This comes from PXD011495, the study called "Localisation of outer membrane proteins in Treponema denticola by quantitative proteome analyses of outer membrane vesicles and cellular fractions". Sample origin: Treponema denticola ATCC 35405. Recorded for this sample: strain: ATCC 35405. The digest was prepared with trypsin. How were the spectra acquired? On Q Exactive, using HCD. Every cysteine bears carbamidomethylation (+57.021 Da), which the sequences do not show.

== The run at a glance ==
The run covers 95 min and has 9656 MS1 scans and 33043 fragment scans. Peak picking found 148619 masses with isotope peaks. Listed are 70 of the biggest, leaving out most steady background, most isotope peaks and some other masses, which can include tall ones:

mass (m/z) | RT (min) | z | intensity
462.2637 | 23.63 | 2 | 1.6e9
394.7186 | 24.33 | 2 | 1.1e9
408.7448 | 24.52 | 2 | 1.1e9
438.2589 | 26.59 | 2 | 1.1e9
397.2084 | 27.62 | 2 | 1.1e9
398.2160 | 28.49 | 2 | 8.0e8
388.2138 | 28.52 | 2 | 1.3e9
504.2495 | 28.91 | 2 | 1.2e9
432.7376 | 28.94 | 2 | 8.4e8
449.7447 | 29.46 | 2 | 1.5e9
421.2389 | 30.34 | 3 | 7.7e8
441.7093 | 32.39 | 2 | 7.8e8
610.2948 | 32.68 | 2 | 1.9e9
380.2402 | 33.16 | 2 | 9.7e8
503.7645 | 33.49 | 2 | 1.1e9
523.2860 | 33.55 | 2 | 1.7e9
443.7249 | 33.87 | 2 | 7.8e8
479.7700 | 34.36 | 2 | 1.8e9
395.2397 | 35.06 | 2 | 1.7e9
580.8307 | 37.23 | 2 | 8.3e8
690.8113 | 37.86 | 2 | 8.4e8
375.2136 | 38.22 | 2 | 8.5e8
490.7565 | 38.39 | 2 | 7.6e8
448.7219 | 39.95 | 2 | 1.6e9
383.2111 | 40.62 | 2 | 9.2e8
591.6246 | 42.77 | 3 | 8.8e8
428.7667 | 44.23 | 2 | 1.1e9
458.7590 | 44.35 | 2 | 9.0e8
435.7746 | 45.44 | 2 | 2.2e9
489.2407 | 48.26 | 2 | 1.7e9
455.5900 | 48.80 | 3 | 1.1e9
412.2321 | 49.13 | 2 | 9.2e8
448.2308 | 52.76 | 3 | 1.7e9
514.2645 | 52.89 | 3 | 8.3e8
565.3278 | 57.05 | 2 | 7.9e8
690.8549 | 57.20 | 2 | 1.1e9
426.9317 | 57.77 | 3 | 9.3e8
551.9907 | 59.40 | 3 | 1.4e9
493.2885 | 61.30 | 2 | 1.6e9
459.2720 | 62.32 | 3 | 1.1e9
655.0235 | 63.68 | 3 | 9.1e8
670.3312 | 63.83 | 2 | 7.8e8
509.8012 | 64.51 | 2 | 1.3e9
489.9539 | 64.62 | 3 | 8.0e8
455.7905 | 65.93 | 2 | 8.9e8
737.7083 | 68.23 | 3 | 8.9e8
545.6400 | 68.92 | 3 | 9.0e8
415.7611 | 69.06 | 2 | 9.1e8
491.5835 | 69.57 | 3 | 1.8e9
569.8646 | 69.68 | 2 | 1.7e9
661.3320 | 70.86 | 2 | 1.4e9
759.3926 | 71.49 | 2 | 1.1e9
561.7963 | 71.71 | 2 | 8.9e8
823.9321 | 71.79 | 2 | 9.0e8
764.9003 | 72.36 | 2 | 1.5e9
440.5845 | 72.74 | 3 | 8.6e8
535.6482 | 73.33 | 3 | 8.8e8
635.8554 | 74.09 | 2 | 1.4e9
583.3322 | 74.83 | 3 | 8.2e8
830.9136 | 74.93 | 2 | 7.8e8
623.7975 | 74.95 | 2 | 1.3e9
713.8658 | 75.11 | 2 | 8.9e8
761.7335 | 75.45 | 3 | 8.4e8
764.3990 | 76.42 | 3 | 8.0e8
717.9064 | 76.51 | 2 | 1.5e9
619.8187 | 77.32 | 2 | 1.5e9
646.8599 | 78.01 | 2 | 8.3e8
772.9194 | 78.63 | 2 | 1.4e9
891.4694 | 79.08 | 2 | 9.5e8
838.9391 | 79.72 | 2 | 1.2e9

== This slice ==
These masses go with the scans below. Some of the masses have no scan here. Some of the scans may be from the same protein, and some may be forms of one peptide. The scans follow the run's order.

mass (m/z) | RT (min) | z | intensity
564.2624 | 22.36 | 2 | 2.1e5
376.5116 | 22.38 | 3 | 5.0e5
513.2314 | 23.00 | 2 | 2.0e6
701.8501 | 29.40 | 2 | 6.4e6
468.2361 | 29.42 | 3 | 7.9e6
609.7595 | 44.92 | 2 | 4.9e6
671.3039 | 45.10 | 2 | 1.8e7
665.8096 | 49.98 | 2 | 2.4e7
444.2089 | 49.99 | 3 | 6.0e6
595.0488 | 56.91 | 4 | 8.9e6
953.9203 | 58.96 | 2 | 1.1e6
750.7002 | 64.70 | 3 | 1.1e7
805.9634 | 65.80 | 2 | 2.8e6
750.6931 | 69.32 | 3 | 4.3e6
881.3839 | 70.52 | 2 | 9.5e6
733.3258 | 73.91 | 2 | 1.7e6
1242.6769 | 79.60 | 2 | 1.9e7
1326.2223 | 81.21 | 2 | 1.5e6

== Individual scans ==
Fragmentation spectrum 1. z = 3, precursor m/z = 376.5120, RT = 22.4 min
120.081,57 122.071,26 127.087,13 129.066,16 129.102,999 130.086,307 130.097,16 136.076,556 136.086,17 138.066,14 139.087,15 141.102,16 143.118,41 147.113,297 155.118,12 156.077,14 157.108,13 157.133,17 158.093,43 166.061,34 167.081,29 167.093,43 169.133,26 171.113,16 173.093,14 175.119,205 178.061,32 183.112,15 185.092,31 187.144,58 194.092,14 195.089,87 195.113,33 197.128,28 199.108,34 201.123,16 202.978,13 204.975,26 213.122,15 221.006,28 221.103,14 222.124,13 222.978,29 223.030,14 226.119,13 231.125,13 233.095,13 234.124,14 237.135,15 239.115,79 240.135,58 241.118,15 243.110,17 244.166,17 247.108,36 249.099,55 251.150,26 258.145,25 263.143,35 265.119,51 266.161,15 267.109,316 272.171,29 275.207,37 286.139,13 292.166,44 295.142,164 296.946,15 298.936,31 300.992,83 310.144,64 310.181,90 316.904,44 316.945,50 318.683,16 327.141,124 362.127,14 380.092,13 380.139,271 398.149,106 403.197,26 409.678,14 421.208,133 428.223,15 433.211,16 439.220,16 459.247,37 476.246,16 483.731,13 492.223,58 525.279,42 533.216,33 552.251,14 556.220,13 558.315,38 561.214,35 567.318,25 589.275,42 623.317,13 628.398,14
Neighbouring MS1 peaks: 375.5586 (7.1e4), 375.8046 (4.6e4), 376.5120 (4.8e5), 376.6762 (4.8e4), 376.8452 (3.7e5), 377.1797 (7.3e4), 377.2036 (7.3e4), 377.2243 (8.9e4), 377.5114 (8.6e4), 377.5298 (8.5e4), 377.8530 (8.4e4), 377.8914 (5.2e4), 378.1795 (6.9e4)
Top candidate: HEMYKEYK
Confidence: very strong
Fragment ions: y1-H2O 129.102, y1-NH3 130.086, Imm-Y 136.076, y1 147.113, a2 239.115, b2-H2O 249.099, b2 267.109, y2-H2O 292.166, y2 310.181, b3-H2O 380.139, b3 398.149, b6^2 409.678, y3-H2O 421.208, y3 439.220, a4 533.216, int(EMYK) 552.251, b4 561.214, y4 567.318

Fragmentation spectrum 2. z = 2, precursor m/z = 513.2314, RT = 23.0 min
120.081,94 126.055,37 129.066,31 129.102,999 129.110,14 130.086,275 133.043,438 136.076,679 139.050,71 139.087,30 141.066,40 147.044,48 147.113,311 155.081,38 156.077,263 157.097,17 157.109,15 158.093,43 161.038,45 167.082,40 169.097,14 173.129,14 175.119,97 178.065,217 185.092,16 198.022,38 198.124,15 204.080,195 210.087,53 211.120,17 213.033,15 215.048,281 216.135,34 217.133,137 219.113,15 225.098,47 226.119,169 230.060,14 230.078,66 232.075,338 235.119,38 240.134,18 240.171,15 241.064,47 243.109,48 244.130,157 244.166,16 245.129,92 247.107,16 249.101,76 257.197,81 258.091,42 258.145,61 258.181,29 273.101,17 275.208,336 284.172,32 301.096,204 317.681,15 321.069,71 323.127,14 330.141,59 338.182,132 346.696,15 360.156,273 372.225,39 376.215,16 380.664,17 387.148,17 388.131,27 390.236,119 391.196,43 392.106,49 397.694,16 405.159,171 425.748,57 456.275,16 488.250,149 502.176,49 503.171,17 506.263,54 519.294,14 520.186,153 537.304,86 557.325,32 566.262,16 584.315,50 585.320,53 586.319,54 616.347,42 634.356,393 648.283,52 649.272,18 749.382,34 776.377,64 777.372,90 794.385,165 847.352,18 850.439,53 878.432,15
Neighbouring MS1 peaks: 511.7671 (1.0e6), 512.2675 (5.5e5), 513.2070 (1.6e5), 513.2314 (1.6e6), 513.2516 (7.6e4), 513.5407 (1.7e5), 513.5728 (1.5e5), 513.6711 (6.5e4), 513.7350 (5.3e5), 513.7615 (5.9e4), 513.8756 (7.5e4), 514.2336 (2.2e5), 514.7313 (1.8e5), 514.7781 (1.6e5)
Top candidate: ACCPFDKK
Confidence: strong
Fragment ions: Imm-F 120.081, y1-H2O 129.102, y1-NH3 130.086, Imm-C(cam) 133.043, y1 147.113, a2 204.080, b2 232.075, y2-H2O 257.197, y2-NH3 258.181, y2 275.208, y5^2 317.681, int(PFD) 360.156, y3-H2O 372.225, y3 390.236, int(FDK) 391.196, b3 392.106, y6^2 397.694, int(CPF) 405.159, int(PFDK) 488.250, y4-H2O 519.294, int(CPFD) 520.186, y4 537.304, y5-H2O 616.347, y5 634.356, y6-H2O 776.377, y6 794.385

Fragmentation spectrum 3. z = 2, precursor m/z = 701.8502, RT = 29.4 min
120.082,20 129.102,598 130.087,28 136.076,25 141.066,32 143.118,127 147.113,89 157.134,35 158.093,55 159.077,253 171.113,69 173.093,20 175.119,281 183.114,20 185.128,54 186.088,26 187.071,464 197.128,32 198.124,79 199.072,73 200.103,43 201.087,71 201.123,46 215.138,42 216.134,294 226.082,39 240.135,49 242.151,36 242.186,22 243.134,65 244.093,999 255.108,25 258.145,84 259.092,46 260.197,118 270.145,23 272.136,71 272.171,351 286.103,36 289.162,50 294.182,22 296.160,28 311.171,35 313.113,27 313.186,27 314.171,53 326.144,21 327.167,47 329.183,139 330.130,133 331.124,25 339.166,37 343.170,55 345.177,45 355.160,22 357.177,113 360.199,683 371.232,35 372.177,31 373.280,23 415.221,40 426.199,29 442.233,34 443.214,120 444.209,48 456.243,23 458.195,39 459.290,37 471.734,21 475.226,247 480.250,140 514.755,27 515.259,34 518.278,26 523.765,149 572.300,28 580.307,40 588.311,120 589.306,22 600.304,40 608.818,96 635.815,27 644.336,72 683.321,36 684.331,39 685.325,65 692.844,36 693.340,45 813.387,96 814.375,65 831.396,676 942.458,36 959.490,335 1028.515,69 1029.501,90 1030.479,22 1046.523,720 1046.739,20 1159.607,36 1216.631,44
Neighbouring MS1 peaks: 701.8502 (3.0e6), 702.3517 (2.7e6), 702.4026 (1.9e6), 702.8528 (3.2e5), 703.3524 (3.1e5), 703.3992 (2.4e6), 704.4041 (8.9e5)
Top candidate: DAGLSKENIDANR
Confidence: very strong
Fragment ions: int(GL-CO) 143.118, y1-NH3 158.093, a2 159.077, int(GL) 171.113, y1 175.119, int(LS-H2O) 183.114, int(AN) 186.088, b2 187.071, int(SK-H2O) 198.124, int(LS) 201.123, int(SK) 216.134, b3-H2O 226.082, int(KE-H2O) 240.135, int(AGL) 242.151, b3 244.093, int(KE) 258.145, y2-NH3 272.136, y2 289.162, int(SKE-H2O) 327.167, a4 329.183, b4-H2O 339.166, y3-NH3 343.170, int(SKE) 345.177, b4 357.177, y3 360.199, b5-H2O 426.199, b5 444.209, y4-NH3 458.195, y8-NH3^2 471.734, y4 475.226, y8^2 480.250, y9-H2O^2 514.755, y9-H2O^2 iso1 515.259, y9^2 523.765, b6 572.300, y10^2 580.307, y5 588.311, y11-NH3^2 600.304, y11^2 608.818, y12^2 644.336, y6-NH3 685.325, p-H2O^2 692.844, p-NH3^2 693.340, y7-H2O 813.387, y7-NH3 814.375, y7 831.396, y8-NH3 942.458, y8 959.490, y9-H2O 1028.515, y9-NH3 1029.501, y9 1046.523, y10 1159.607, y11 1216.631

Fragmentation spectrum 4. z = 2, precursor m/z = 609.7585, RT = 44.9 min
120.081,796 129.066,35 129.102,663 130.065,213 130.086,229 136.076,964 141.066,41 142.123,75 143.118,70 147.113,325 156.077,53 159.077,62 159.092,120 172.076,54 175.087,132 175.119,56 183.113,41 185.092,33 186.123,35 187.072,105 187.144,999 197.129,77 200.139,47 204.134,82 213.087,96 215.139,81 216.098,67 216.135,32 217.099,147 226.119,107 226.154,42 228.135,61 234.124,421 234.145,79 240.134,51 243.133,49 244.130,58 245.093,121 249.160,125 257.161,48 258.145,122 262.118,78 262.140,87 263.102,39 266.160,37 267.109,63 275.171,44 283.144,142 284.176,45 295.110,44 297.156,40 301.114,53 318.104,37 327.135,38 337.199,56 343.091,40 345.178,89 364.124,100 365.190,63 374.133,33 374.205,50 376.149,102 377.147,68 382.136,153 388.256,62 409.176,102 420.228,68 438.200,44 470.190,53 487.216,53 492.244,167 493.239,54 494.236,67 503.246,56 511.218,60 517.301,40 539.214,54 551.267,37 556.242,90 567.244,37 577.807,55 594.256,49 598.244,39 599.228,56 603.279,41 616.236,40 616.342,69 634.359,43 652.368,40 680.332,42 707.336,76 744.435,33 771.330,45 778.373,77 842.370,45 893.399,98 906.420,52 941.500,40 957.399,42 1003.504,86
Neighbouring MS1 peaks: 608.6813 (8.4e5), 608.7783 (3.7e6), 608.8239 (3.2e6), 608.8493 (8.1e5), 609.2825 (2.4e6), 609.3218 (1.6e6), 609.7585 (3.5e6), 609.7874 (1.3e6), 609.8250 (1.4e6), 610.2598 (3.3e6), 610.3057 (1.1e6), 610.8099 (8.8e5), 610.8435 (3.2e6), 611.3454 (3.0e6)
Top candidate: NFDASQFM[Oxidation]DK
Confidence: very strong
Fragment ions: Imm-F 120.081, y1-H2O 129.102, y1-NH3 130.086, y1 147.113, a2 234.124, y2-H2O 244.130, b2-NH3 245.093, b2 262.118, y2 262.140, y3-CH4SO 345.178, b3 377.147, y3 409.176, y4-CH4SO 492.244, y4-NH3 539.214, y4 556.242, y6-CH4SO 707.336, y6 771.330, y7-CH4SO 778.373, y7 842.370, y8-CH4SO 893.399, y8 957.399

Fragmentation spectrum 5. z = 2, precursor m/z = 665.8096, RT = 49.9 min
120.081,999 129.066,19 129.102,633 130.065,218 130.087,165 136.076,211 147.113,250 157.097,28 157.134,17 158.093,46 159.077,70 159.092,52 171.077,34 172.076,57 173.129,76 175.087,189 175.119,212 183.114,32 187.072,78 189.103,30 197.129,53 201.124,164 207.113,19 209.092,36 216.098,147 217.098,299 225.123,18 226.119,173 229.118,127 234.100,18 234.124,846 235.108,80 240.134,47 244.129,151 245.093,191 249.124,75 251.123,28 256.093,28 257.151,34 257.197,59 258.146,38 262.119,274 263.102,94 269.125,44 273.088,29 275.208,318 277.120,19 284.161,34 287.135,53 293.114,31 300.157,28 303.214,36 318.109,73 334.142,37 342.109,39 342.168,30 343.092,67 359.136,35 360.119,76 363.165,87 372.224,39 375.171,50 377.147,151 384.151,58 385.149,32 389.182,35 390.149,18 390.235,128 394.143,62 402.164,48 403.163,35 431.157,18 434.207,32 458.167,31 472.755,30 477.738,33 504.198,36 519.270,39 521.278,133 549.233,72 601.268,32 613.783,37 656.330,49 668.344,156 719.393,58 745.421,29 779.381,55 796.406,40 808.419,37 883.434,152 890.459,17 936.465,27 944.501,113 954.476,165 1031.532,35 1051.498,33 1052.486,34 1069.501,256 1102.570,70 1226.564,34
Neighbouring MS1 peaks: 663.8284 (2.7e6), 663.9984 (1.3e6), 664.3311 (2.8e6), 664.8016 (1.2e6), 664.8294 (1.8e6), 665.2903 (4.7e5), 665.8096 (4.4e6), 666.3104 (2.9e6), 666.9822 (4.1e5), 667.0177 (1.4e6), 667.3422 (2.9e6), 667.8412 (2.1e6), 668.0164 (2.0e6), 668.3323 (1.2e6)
Relative to scan 4, this peptide measures about 112.10 Da heavier. Shared peaks include scan 4's b2, b3 and y1. Moved by the same mass: scan 4's y3 to 521.278 (y4 here), y4 to 668.344 (y5 here), y6 to 883.434 (y7 here), y7 to 954.476 (y8 here), y8 to 1069.501 (y9 here).
Top candidate: NFDASQFMDKK
Confidence: very strong
Fragment ions: Imm-F 120.081, y1-H2O 129.102, y1-NH3 130.087, y1 147.113, int(AS) 159.077, int(DA) 187.072, int(SQ) 216.098, a2 234.124, int(FD-CO) 235.108, int(DK) 244.129, b2-NH3 245.093, y2-H2O 257.197, b2 262.119, int(FD) 263.102, int(ASQ-H2O) 269.125, y2 275.208, int(ASQ) 287.135, int(FDA) 334.142, b3-H2O 359.136, b3-NH3 360.119, int(SQF) 363.165, y3-H2O 372.224, int(MDK) 375.171, b3 377.147, y3 390.235, int(FMD) 394.143, int(DASQ) 402.164, b4-NH3 431.157, int(ASQF) 434.207, y8^2 477.738, y4 521.278, y5 668.344, y6-NH3 779.381, y6 796.406, y7 883.434, y8-H2O 936.465, y8 954.476, y9-H2O 1051.498, y9-NH3 1052.486, y9 1069.501

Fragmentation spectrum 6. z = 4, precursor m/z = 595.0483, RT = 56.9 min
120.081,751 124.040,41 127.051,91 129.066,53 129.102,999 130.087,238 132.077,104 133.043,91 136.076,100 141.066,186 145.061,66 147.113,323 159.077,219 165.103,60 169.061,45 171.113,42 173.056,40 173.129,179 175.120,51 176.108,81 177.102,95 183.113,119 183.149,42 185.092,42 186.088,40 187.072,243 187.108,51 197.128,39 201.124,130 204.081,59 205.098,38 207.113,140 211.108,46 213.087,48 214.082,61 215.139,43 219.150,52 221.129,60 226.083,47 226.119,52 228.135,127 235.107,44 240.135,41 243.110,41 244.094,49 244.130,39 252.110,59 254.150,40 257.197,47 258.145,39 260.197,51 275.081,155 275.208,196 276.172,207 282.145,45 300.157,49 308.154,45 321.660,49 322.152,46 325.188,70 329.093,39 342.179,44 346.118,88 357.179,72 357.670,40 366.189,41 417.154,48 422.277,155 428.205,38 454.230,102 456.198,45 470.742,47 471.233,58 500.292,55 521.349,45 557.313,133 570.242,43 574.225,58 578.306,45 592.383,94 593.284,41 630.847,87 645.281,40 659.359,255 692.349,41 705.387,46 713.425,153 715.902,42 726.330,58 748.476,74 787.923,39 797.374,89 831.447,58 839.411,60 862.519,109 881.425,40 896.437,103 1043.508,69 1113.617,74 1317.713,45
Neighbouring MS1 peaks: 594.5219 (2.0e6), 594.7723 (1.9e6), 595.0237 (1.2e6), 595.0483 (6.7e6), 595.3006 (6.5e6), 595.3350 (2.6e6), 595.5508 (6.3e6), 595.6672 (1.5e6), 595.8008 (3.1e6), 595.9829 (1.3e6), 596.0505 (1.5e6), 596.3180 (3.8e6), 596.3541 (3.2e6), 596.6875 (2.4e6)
Top candidate: GEINCAASGSLGFGGHNGVAVFKK
Confidence: very strong
Fragment ions: Imm-F 120.081, y1-H2O 129.102, y1-NH3 130.087, Imm-C(cam) 133.043, y1 147.113, a2 159.077, b2-H2O 169.061, b2 187.072, int(GVA) 228.135, int(GSL-H2O) 240.135, int(GGH) 252.110, y2-H2O 257.197, int(GSL) 258.145, y2 275.208, b3-H2O 282.145, b3 300.157, int(NGVA) 342.179, int(NCA) 346.118, int(EIN) 357.179, int(NCAA) 417.154, y3 422.277, y9^2 500.292, y4 521.349, y11^2 557.313, b5 574.225, y18^3 578.306, y5 592.383, y12^2 630.847, y13^2 659.359, y14^2 715.902, y7 748.476, y16^2 787.923, y17^2 831.447, y8 862.519, y11 1113.617, y13 1317.713

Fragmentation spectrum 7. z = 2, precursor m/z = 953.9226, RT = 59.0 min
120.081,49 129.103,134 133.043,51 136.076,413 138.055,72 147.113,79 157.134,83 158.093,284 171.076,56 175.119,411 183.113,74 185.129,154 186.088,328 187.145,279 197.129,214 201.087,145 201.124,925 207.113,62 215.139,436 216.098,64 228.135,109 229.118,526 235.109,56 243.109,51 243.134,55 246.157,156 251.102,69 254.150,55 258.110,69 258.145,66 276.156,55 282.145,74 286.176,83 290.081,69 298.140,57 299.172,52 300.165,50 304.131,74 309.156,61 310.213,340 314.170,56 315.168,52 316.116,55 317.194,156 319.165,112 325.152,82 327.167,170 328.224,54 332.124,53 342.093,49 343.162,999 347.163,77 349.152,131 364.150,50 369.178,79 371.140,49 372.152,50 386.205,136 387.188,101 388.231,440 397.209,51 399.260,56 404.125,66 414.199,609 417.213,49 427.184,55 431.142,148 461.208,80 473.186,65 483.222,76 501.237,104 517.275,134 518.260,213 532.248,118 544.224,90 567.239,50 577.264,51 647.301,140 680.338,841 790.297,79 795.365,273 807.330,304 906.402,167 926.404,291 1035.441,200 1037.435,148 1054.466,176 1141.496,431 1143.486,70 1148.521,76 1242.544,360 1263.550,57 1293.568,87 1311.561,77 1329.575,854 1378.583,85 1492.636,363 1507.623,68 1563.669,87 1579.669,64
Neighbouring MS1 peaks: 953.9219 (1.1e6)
Top candidate: DLNAYSTSQMDYEAAAR via the M+1 peak
Confidence: very strong
Fragment ions: Imm-Y 136.076, y1-NH3 158.093, y1 175.119, int(NA) 186.088, int(EA) 201.087, a2 201.124, int(AY-CO) 207.113, int(SQ) 216.098, int(LN) 228.135, b2 229.118, int(AY) 235.109, y2 246.157, int(YS) 251.102, int(LNA) 299.172, y3-NH3 300.165, a3 315.168, y3 317.194, b3-H2O 325.152, b3 343.162, int(NAY) 349.152, int(YEA) 364.150, a4 386.205, y4 388.231, b4 414.199, y5 517.275, b5 577.264, y6 680.338, y7 795.365, y8 926.404, y9-NH3 1037.435, y9 1054.466, y10 1141.496, y11 1242.544, y12-H2O 1311.561, y12 1329.575, y13 1492.636, y14 1563.669

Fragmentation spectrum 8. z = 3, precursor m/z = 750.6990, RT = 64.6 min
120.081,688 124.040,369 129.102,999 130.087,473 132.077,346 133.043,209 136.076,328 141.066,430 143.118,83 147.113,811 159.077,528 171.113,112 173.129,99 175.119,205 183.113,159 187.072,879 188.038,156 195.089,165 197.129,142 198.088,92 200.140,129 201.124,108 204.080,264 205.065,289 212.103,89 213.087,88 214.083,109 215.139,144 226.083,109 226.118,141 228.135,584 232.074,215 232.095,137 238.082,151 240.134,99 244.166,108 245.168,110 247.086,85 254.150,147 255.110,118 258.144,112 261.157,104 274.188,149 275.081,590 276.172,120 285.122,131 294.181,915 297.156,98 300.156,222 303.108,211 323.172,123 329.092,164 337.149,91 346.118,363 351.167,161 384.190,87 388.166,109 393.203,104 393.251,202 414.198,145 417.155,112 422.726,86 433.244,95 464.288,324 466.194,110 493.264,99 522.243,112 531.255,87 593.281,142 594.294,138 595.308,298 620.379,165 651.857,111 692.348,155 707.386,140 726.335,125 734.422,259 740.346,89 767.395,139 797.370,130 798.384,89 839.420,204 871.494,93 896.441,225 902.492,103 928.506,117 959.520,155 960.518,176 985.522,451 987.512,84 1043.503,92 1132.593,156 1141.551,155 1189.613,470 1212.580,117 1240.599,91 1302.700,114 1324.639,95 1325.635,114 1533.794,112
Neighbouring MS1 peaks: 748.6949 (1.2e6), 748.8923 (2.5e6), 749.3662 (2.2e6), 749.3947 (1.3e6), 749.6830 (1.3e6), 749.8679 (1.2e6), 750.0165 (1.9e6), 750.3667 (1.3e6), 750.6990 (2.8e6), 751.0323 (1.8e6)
Top candidate: GEINCAASGSLGFGGHNGVAVFK via the M+1 peak
Confidence: very strong
Fragment ions: Imm-F 120.081, y1-H2O 129.102, y1-NH3 130.087, Imm-C(cam) 133.043, y1 147.113, a2 159.077, b2 187.072, y3^2 197.129, int(SGS-H2O) 214.083, int(GVA) 228.135, int(SGS) 232.095, int(GSL-H2O) 240.134, int(GSL) 258.144, y2-H2O 276.172, y2 294.181, b3 300.156, int(NCA) 346.118, int(INC) 388.166, y3 393.251, b4 414.198, int(NCAA) 417.155, y4 464.288, y10^2 493.264, y12^2 595.308, y6 620.379, y13^2 651.857, y7 734.422, y16^2 767.395, y9 928.506, y10 985.522, y11 1132.593, y12 1189.613, y13 1302.700, y16 1533.794

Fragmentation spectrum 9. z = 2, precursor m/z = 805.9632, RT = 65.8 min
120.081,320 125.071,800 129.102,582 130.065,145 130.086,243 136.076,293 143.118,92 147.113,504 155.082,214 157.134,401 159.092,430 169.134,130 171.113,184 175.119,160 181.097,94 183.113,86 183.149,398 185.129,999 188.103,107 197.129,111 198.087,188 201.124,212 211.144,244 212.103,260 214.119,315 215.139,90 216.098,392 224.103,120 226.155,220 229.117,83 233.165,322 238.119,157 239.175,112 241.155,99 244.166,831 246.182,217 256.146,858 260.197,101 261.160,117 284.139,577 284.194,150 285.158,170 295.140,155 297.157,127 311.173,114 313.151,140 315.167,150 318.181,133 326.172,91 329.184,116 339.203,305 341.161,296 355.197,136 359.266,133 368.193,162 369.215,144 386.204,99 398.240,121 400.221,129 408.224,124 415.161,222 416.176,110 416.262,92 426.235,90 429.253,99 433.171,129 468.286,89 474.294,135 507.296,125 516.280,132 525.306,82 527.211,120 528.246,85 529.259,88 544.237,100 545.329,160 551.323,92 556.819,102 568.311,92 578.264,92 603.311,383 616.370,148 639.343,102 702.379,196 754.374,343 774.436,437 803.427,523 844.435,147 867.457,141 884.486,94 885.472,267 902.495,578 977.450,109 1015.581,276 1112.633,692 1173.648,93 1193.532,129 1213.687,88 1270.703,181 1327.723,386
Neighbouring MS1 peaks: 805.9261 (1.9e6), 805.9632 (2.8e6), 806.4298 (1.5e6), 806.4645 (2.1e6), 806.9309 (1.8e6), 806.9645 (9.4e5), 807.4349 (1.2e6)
Top candidate: IAVNTPIQGTAADIVK
Confidence: very strong
Fragment ions: y1-H2O 129.102, y1-NH3 130.086, y1 147.113, a2 157.134, b2 185.129, y2 246.182, b3 284.194, int(AVN) 285.158, int(NTP-H2O) 295.140, int(VNT-H2O) 297.157, int(NTP) 313.151, int(VNT) 315.167, int(PIQ) 339.203, y3 359.266, int(AVNT) 386.204, b4 398.240, int(IQGT) 400.221, int(NTPI) 426.235, y4 474.294, y5 545.329, y11^2 556.819, int(PIQGTA) 568.311, y6 616.370, y8 774.436, y9-H2O 884.486, y9-NH3 885.472, y9 902.495, y10 1015.581, y11 1112.633, y12 1213.687, y13 1327.723

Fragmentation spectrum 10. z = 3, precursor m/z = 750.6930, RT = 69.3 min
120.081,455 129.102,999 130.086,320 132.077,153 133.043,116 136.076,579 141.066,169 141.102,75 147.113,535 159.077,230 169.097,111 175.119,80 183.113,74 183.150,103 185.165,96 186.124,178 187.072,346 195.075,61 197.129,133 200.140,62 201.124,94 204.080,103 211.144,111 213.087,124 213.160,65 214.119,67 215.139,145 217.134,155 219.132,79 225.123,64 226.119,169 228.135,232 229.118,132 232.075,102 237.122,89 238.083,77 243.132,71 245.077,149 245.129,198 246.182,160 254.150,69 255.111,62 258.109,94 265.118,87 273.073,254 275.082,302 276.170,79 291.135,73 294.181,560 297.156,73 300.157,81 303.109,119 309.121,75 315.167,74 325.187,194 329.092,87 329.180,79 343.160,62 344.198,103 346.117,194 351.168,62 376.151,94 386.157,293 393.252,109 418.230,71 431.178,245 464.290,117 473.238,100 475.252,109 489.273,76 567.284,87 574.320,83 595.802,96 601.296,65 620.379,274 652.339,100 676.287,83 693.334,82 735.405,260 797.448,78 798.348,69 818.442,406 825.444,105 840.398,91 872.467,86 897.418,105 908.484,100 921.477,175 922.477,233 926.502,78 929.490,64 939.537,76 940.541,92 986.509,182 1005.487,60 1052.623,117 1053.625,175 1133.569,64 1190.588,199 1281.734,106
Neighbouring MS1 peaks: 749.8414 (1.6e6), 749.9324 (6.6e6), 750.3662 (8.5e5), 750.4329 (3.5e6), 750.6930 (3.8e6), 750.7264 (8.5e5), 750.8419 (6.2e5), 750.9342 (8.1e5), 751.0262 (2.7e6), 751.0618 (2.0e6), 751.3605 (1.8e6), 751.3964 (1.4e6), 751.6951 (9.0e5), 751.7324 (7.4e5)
Relative to scan 6, the neutral mass is about 127.11 Da lighter. Recurring here: scan 6's b2, b3 and y1. Moved by the same mass, divided by the ion's charge: scan 6's y8 to 735.405 (y7 here), y11 to 986.509 (y10 here), y12^2 to 567.284 (y11^2 here), y13 to 1190.588 (y12 here), y13^2 to 595.802 (y12^2 here).
Top candidate: GEINCAASGSLGFGGHN[Deamidated]GVAVFK
Confidence: very strong
Fragment ions: Imm-F 120.081, y1-H2O 129.102, y1-NH3 130.086, Imm-C(cam) 133.043, y1 147.113, a2 159.077, b2 187.072, y3^2 197.129, int(GVA) 228.135, y2-H2O 276.170, y2 294.181, b3 300.157, int(GSLG) 315.167, int(N[Deamidated]GVA) 343.160, int(NCA) 346.117, y3 393.252, y4 464.290, y11^2 567.284, y12^2 595.802, y6 620.379, y13^2 652.339, y7 735.405, y8 872.467, y9 929.490, y10 986.509, y11 1133.569, y12 1190.588

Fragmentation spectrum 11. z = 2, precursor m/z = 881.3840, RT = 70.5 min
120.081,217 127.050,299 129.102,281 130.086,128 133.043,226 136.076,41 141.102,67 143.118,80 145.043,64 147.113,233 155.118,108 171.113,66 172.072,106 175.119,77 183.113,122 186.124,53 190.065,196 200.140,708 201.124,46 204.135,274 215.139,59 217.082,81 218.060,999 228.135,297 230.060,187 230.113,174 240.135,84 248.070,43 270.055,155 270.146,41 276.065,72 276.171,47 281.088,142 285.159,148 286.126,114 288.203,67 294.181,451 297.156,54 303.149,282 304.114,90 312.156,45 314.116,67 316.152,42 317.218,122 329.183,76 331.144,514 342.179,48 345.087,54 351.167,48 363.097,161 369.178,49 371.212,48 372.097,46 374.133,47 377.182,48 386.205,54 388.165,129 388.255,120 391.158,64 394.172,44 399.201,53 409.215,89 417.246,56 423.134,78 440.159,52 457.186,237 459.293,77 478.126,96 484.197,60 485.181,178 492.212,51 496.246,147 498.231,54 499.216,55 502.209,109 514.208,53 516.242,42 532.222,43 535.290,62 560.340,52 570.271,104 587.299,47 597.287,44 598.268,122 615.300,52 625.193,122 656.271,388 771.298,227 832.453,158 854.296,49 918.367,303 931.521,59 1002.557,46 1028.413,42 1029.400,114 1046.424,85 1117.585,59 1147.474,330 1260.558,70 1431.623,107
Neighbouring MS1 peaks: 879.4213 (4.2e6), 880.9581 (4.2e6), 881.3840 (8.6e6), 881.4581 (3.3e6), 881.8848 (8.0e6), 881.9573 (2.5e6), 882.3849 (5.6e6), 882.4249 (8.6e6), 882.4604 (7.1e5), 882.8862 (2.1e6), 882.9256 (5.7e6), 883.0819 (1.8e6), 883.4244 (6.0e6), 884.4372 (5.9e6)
Top candidate: CGIGNITQFDCSDFK
Confidence: very strong
Fragment ions: Imm-F 120.081, y1-H2O 129.102, y1-NH3 130.086, a1 133.043, int(GI-CO) 143.118, y1 147.113, int(GI) 171.113, int(GN) 172.072, a2 190.065, int(NI-CO) 200.140, int(IT) 215.139, b2 218.060, int(NI) 228.135, int(CS-H2O) 230.060, int(TQ) 230.113, int(CS) 248.070, int(DC) 276.065, y2-H2O 276.171, y2 294.181, a3 303.149, int(NIT) 329.183, b3 331.144, int(GIGN) 342.179, int(DCS-H2O) 345.087, int(DCS) 363.097, int(TQF) 377.182, int(GNIT) 386.205, b4 388.165, int(FDC) 423.134, int(DCSD) 478.126, b5-H2O 484.197, b5-NH3 485.181, int(TQFD) 492.212, y4 496.246, b5 502.209, b6-H2O 597.287, b6-NH3 598.268, y5 656.271, y6 771.298, y7 918.367, y8-H2O 1028.413, y8-NH3 1029.400, y8 1046.424, y9 1147.474, y10 1260.558, y12 1431.623

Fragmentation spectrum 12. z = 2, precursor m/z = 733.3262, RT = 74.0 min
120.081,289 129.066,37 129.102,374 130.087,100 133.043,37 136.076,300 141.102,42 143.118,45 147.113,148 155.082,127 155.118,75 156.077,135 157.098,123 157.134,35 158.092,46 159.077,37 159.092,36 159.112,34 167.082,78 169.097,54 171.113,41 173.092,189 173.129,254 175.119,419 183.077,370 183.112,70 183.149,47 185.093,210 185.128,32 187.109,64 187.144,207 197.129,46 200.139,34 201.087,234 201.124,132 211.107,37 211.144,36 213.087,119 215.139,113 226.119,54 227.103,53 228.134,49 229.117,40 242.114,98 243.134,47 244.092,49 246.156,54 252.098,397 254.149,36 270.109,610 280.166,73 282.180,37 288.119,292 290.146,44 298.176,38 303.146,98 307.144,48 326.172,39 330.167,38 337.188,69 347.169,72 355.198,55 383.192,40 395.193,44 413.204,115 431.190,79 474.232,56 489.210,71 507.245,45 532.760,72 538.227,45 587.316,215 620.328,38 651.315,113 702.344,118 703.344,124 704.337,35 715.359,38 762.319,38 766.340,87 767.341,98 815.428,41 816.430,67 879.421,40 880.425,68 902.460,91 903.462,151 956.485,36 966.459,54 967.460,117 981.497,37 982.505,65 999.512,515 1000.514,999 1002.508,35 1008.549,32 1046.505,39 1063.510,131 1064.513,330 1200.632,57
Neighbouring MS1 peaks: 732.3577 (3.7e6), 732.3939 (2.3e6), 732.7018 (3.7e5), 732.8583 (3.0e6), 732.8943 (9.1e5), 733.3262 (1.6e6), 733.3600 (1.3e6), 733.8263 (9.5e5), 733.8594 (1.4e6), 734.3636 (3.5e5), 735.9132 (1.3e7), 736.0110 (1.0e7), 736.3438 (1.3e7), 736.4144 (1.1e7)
Top candidate: VSIESGMSWGEFH
Confidence: strong
Fragment ions: Imm-F 120.081, y1 156.077, Imm-W 159.092, a2 159.112, b2-H2O 169.097, b2 187.109, b3-H2O 282.180, y2 303.146, y4 489.210, b7 704.337, y6 762.319

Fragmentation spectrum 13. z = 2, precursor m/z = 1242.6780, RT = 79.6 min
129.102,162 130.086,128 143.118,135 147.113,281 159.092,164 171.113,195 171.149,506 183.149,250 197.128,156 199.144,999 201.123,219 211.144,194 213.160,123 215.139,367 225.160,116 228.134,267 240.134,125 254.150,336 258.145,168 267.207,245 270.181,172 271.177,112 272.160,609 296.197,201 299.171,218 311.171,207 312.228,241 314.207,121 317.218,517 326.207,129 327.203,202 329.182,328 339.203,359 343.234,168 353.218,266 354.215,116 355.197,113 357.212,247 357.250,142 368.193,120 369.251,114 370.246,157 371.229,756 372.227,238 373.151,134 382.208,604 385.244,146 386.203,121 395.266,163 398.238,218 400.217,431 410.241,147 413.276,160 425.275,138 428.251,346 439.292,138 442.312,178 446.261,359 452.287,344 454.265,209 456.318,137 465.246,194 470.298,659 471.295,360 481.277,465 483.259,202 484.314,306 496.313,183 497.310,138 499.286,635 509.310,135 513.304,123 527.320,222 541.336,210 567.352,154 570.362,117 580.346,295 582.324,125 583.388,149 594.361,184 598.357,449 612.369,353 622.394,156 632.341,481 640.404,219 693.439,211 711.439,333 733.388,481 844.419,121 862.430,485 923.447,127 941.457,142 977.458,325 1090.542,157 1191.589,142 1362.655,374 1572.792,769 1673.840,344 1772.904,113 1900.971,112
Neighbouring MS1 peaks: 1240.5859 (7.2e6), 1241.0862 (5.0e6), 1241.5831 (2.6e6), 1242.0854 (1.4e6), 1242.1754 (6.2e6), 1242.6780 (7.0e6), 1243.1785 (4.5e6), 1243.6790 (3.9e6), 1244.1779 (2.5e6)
Top candidate: VVITGLGAVTPIGNTLDETWEGIK via the M+1 peak
Confidence: very strong
Fragment ions: y1-H2O 129.102, y1-NH3 130.086, y1 147.113, Imm-W 159.092, a2 171.149, b2 199.144, int(GLG) 228.134, int(ITG-H2O) 254.150, int(ITG) 272.160, int(VIT-H2O) 296.197, int(GLGA) 299.171, int(NTL-H2O) 311.171, b3 312.228, int(VIT) 314.207, y3 317.218, int(NTL) 329.182, int(VITG) 371.229, int(WEG) 373.151, int(PIGN) 382.208, int(ITGL) 385.244, int(IGNT) 386.203, b4-H2O 395.266, b4 413.276, y4-H2O 428.251, y4 446.261, b5-H2O 452.287, b5 470.298, int(PIGNT) 483.259, b7-H2O 622.394, y5 632.341, b7 640.404, b8 711.439, y6 733.388, y7-H2O 844.419, y7 862.430, y8 977.458, y9 1090.542, y10 1191.589, y12 1362.655, y14 1572.792, y15 1673.840, y16 1772.904, y18 1900.971

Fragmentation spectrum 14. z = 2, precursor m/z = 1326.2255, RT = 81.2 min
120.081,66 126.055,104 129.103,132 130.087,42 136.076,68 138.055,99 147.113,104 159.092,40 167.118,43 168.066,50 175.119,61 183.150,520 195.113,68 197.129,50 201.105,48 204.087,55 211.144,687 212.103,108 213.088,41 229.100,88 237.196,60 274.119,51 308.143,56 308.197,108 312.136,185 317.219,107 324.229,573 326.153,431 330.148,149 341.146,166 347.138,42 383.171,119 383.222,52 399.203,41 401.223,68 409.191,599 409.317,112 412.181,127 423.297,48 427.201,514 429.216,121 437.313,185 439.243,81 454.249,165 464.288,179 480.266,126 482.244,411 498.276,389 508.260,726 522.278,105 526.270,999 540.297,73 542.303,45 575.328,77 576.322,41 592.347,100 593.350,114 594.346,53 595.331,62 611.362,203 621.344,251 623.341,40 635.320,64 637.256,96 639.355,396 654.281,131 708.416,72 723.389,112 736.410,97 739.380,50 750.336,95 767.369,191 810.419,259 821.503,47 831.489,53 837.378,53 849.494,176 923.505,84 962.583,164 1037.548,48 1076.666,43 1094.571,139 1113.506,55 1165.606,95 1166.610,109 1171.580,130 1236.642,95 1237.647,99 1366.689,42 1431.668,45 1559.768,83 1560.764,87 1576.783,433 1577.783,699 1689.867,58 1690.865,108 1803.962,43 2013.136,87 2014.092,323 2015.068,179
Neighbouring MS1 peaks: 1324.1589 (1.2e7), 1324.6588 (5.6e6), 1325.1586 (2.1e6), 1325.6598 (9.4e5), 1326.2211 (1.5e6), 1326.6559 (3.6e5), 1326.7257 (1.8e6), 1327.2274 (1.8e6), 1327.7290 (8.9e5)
Top candidate: IPPMTVPLLIPNEAAGNISMQFGIK
Confidence: very strong
Fragment ions: Imm-F 120.081, y1-H2O 129.103, y1-NH3 130.087, y1 147.113, a2 183.150, b2 211.144, b3 308.197, int(PMT-H2O) 312.136, y3 317.219, int(PLL) 324.229, int(PPM) 326.153, int(PMT) 330.148, int(PNE) 341.146, int(SMQ) 347.138, int(PNEA) 412.181, int(VPLL) 423.297, int(PPMT) 427.201, int(PMTV) 429.216, int(PLLI) 437.313, b4 439.243, y4 464.288, b5-H2O 522.278, int(PPMTV) 526.270, y5 592.347, a6 611.362, b6-H2O 621.344, b6 639.355, a7 708.416, y6 723.389, b7 736.410, y7 810.419, a8 821.503, b8-H2O 831.489, b8 849.494, y8 923.505, b9 962.583, y9 1037.548, y10 1094.571, y11 1165.606, y11 iso1 1166.610, y12 1236.642, y12 iso1 1237.647, y15-NH3 1559.768, y15-NH3 iso1 1560.764, y15 1576.783, y15 iso1 1577.783, y16 1689.867, y16 iso1 1690.865

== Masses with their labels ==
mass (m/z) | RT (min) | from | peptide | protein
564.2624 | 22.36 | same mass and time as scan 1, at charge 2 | HEMYKEYK | polA
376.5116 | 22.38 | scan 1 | HEMYKEYK | polA
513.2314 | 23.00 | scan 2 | ACCPFDKK | fabF
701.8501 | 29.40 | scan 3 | DAGLSKENIDANR | fabF
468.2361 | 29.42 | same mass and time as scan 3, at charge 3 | DAGLSKENIDANR | fabF
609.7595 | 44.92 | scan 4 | NFDASQFM[Oxidation]DK | fabF
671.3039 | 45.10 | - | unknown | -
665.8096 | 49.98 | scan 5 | NFDASQFMDKK | fabF
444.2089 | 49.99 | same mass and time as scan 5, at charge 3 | NFDASQFMDKK | fabF
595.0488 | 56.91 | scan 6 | GEINCAASGSLGFGGHNGVAVFKK | fabF
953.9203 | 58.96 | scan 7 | DLNAYSTSQMDYEAAAR via the M+1 peak | polA
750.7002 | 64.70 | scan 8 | GEINCAASGSLGFGGHNGVAVFK via the M+1 peak | fabF
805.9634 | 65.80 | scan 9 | IAVNTPIQGTAADIVK | polA
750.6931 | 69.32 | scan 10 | GEINCAASGSLGFGGHN[Deamidated]GVAVFK | fabF
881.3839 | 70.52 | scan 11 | CGIGNITQFDCSDFK | fabF
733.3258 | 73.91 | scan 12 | VSIESGMSWGEFH | polA
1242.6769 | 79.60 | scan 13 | VVITGLGAVTPIGNTLDETWEGIK via the M+1 peak | fabF
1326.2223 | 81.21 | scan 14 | IPPMTVPLLIPNEAAGNISMQFGIK | fabF

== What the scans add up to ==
- Scans 1, 7, 9 and 12: 4 peptides of DNA polymerase I (polA, Q73M72). These scans cover residues 69-76, 255-271, 850-865 and 924-936 of its 936 residues.
- Scans 2, 3, 4, 5, 6, 8, 10, 11, 13 and 14: 9 peptides of 3-oxoacyl-[acyl-carrier-protein] synthase 2 (fabF, Q73RP7). These scans cover residues 4-27, 31-45, 54-64, 86-98, 128-152, 215-222 and 386-409 of its 411 residues.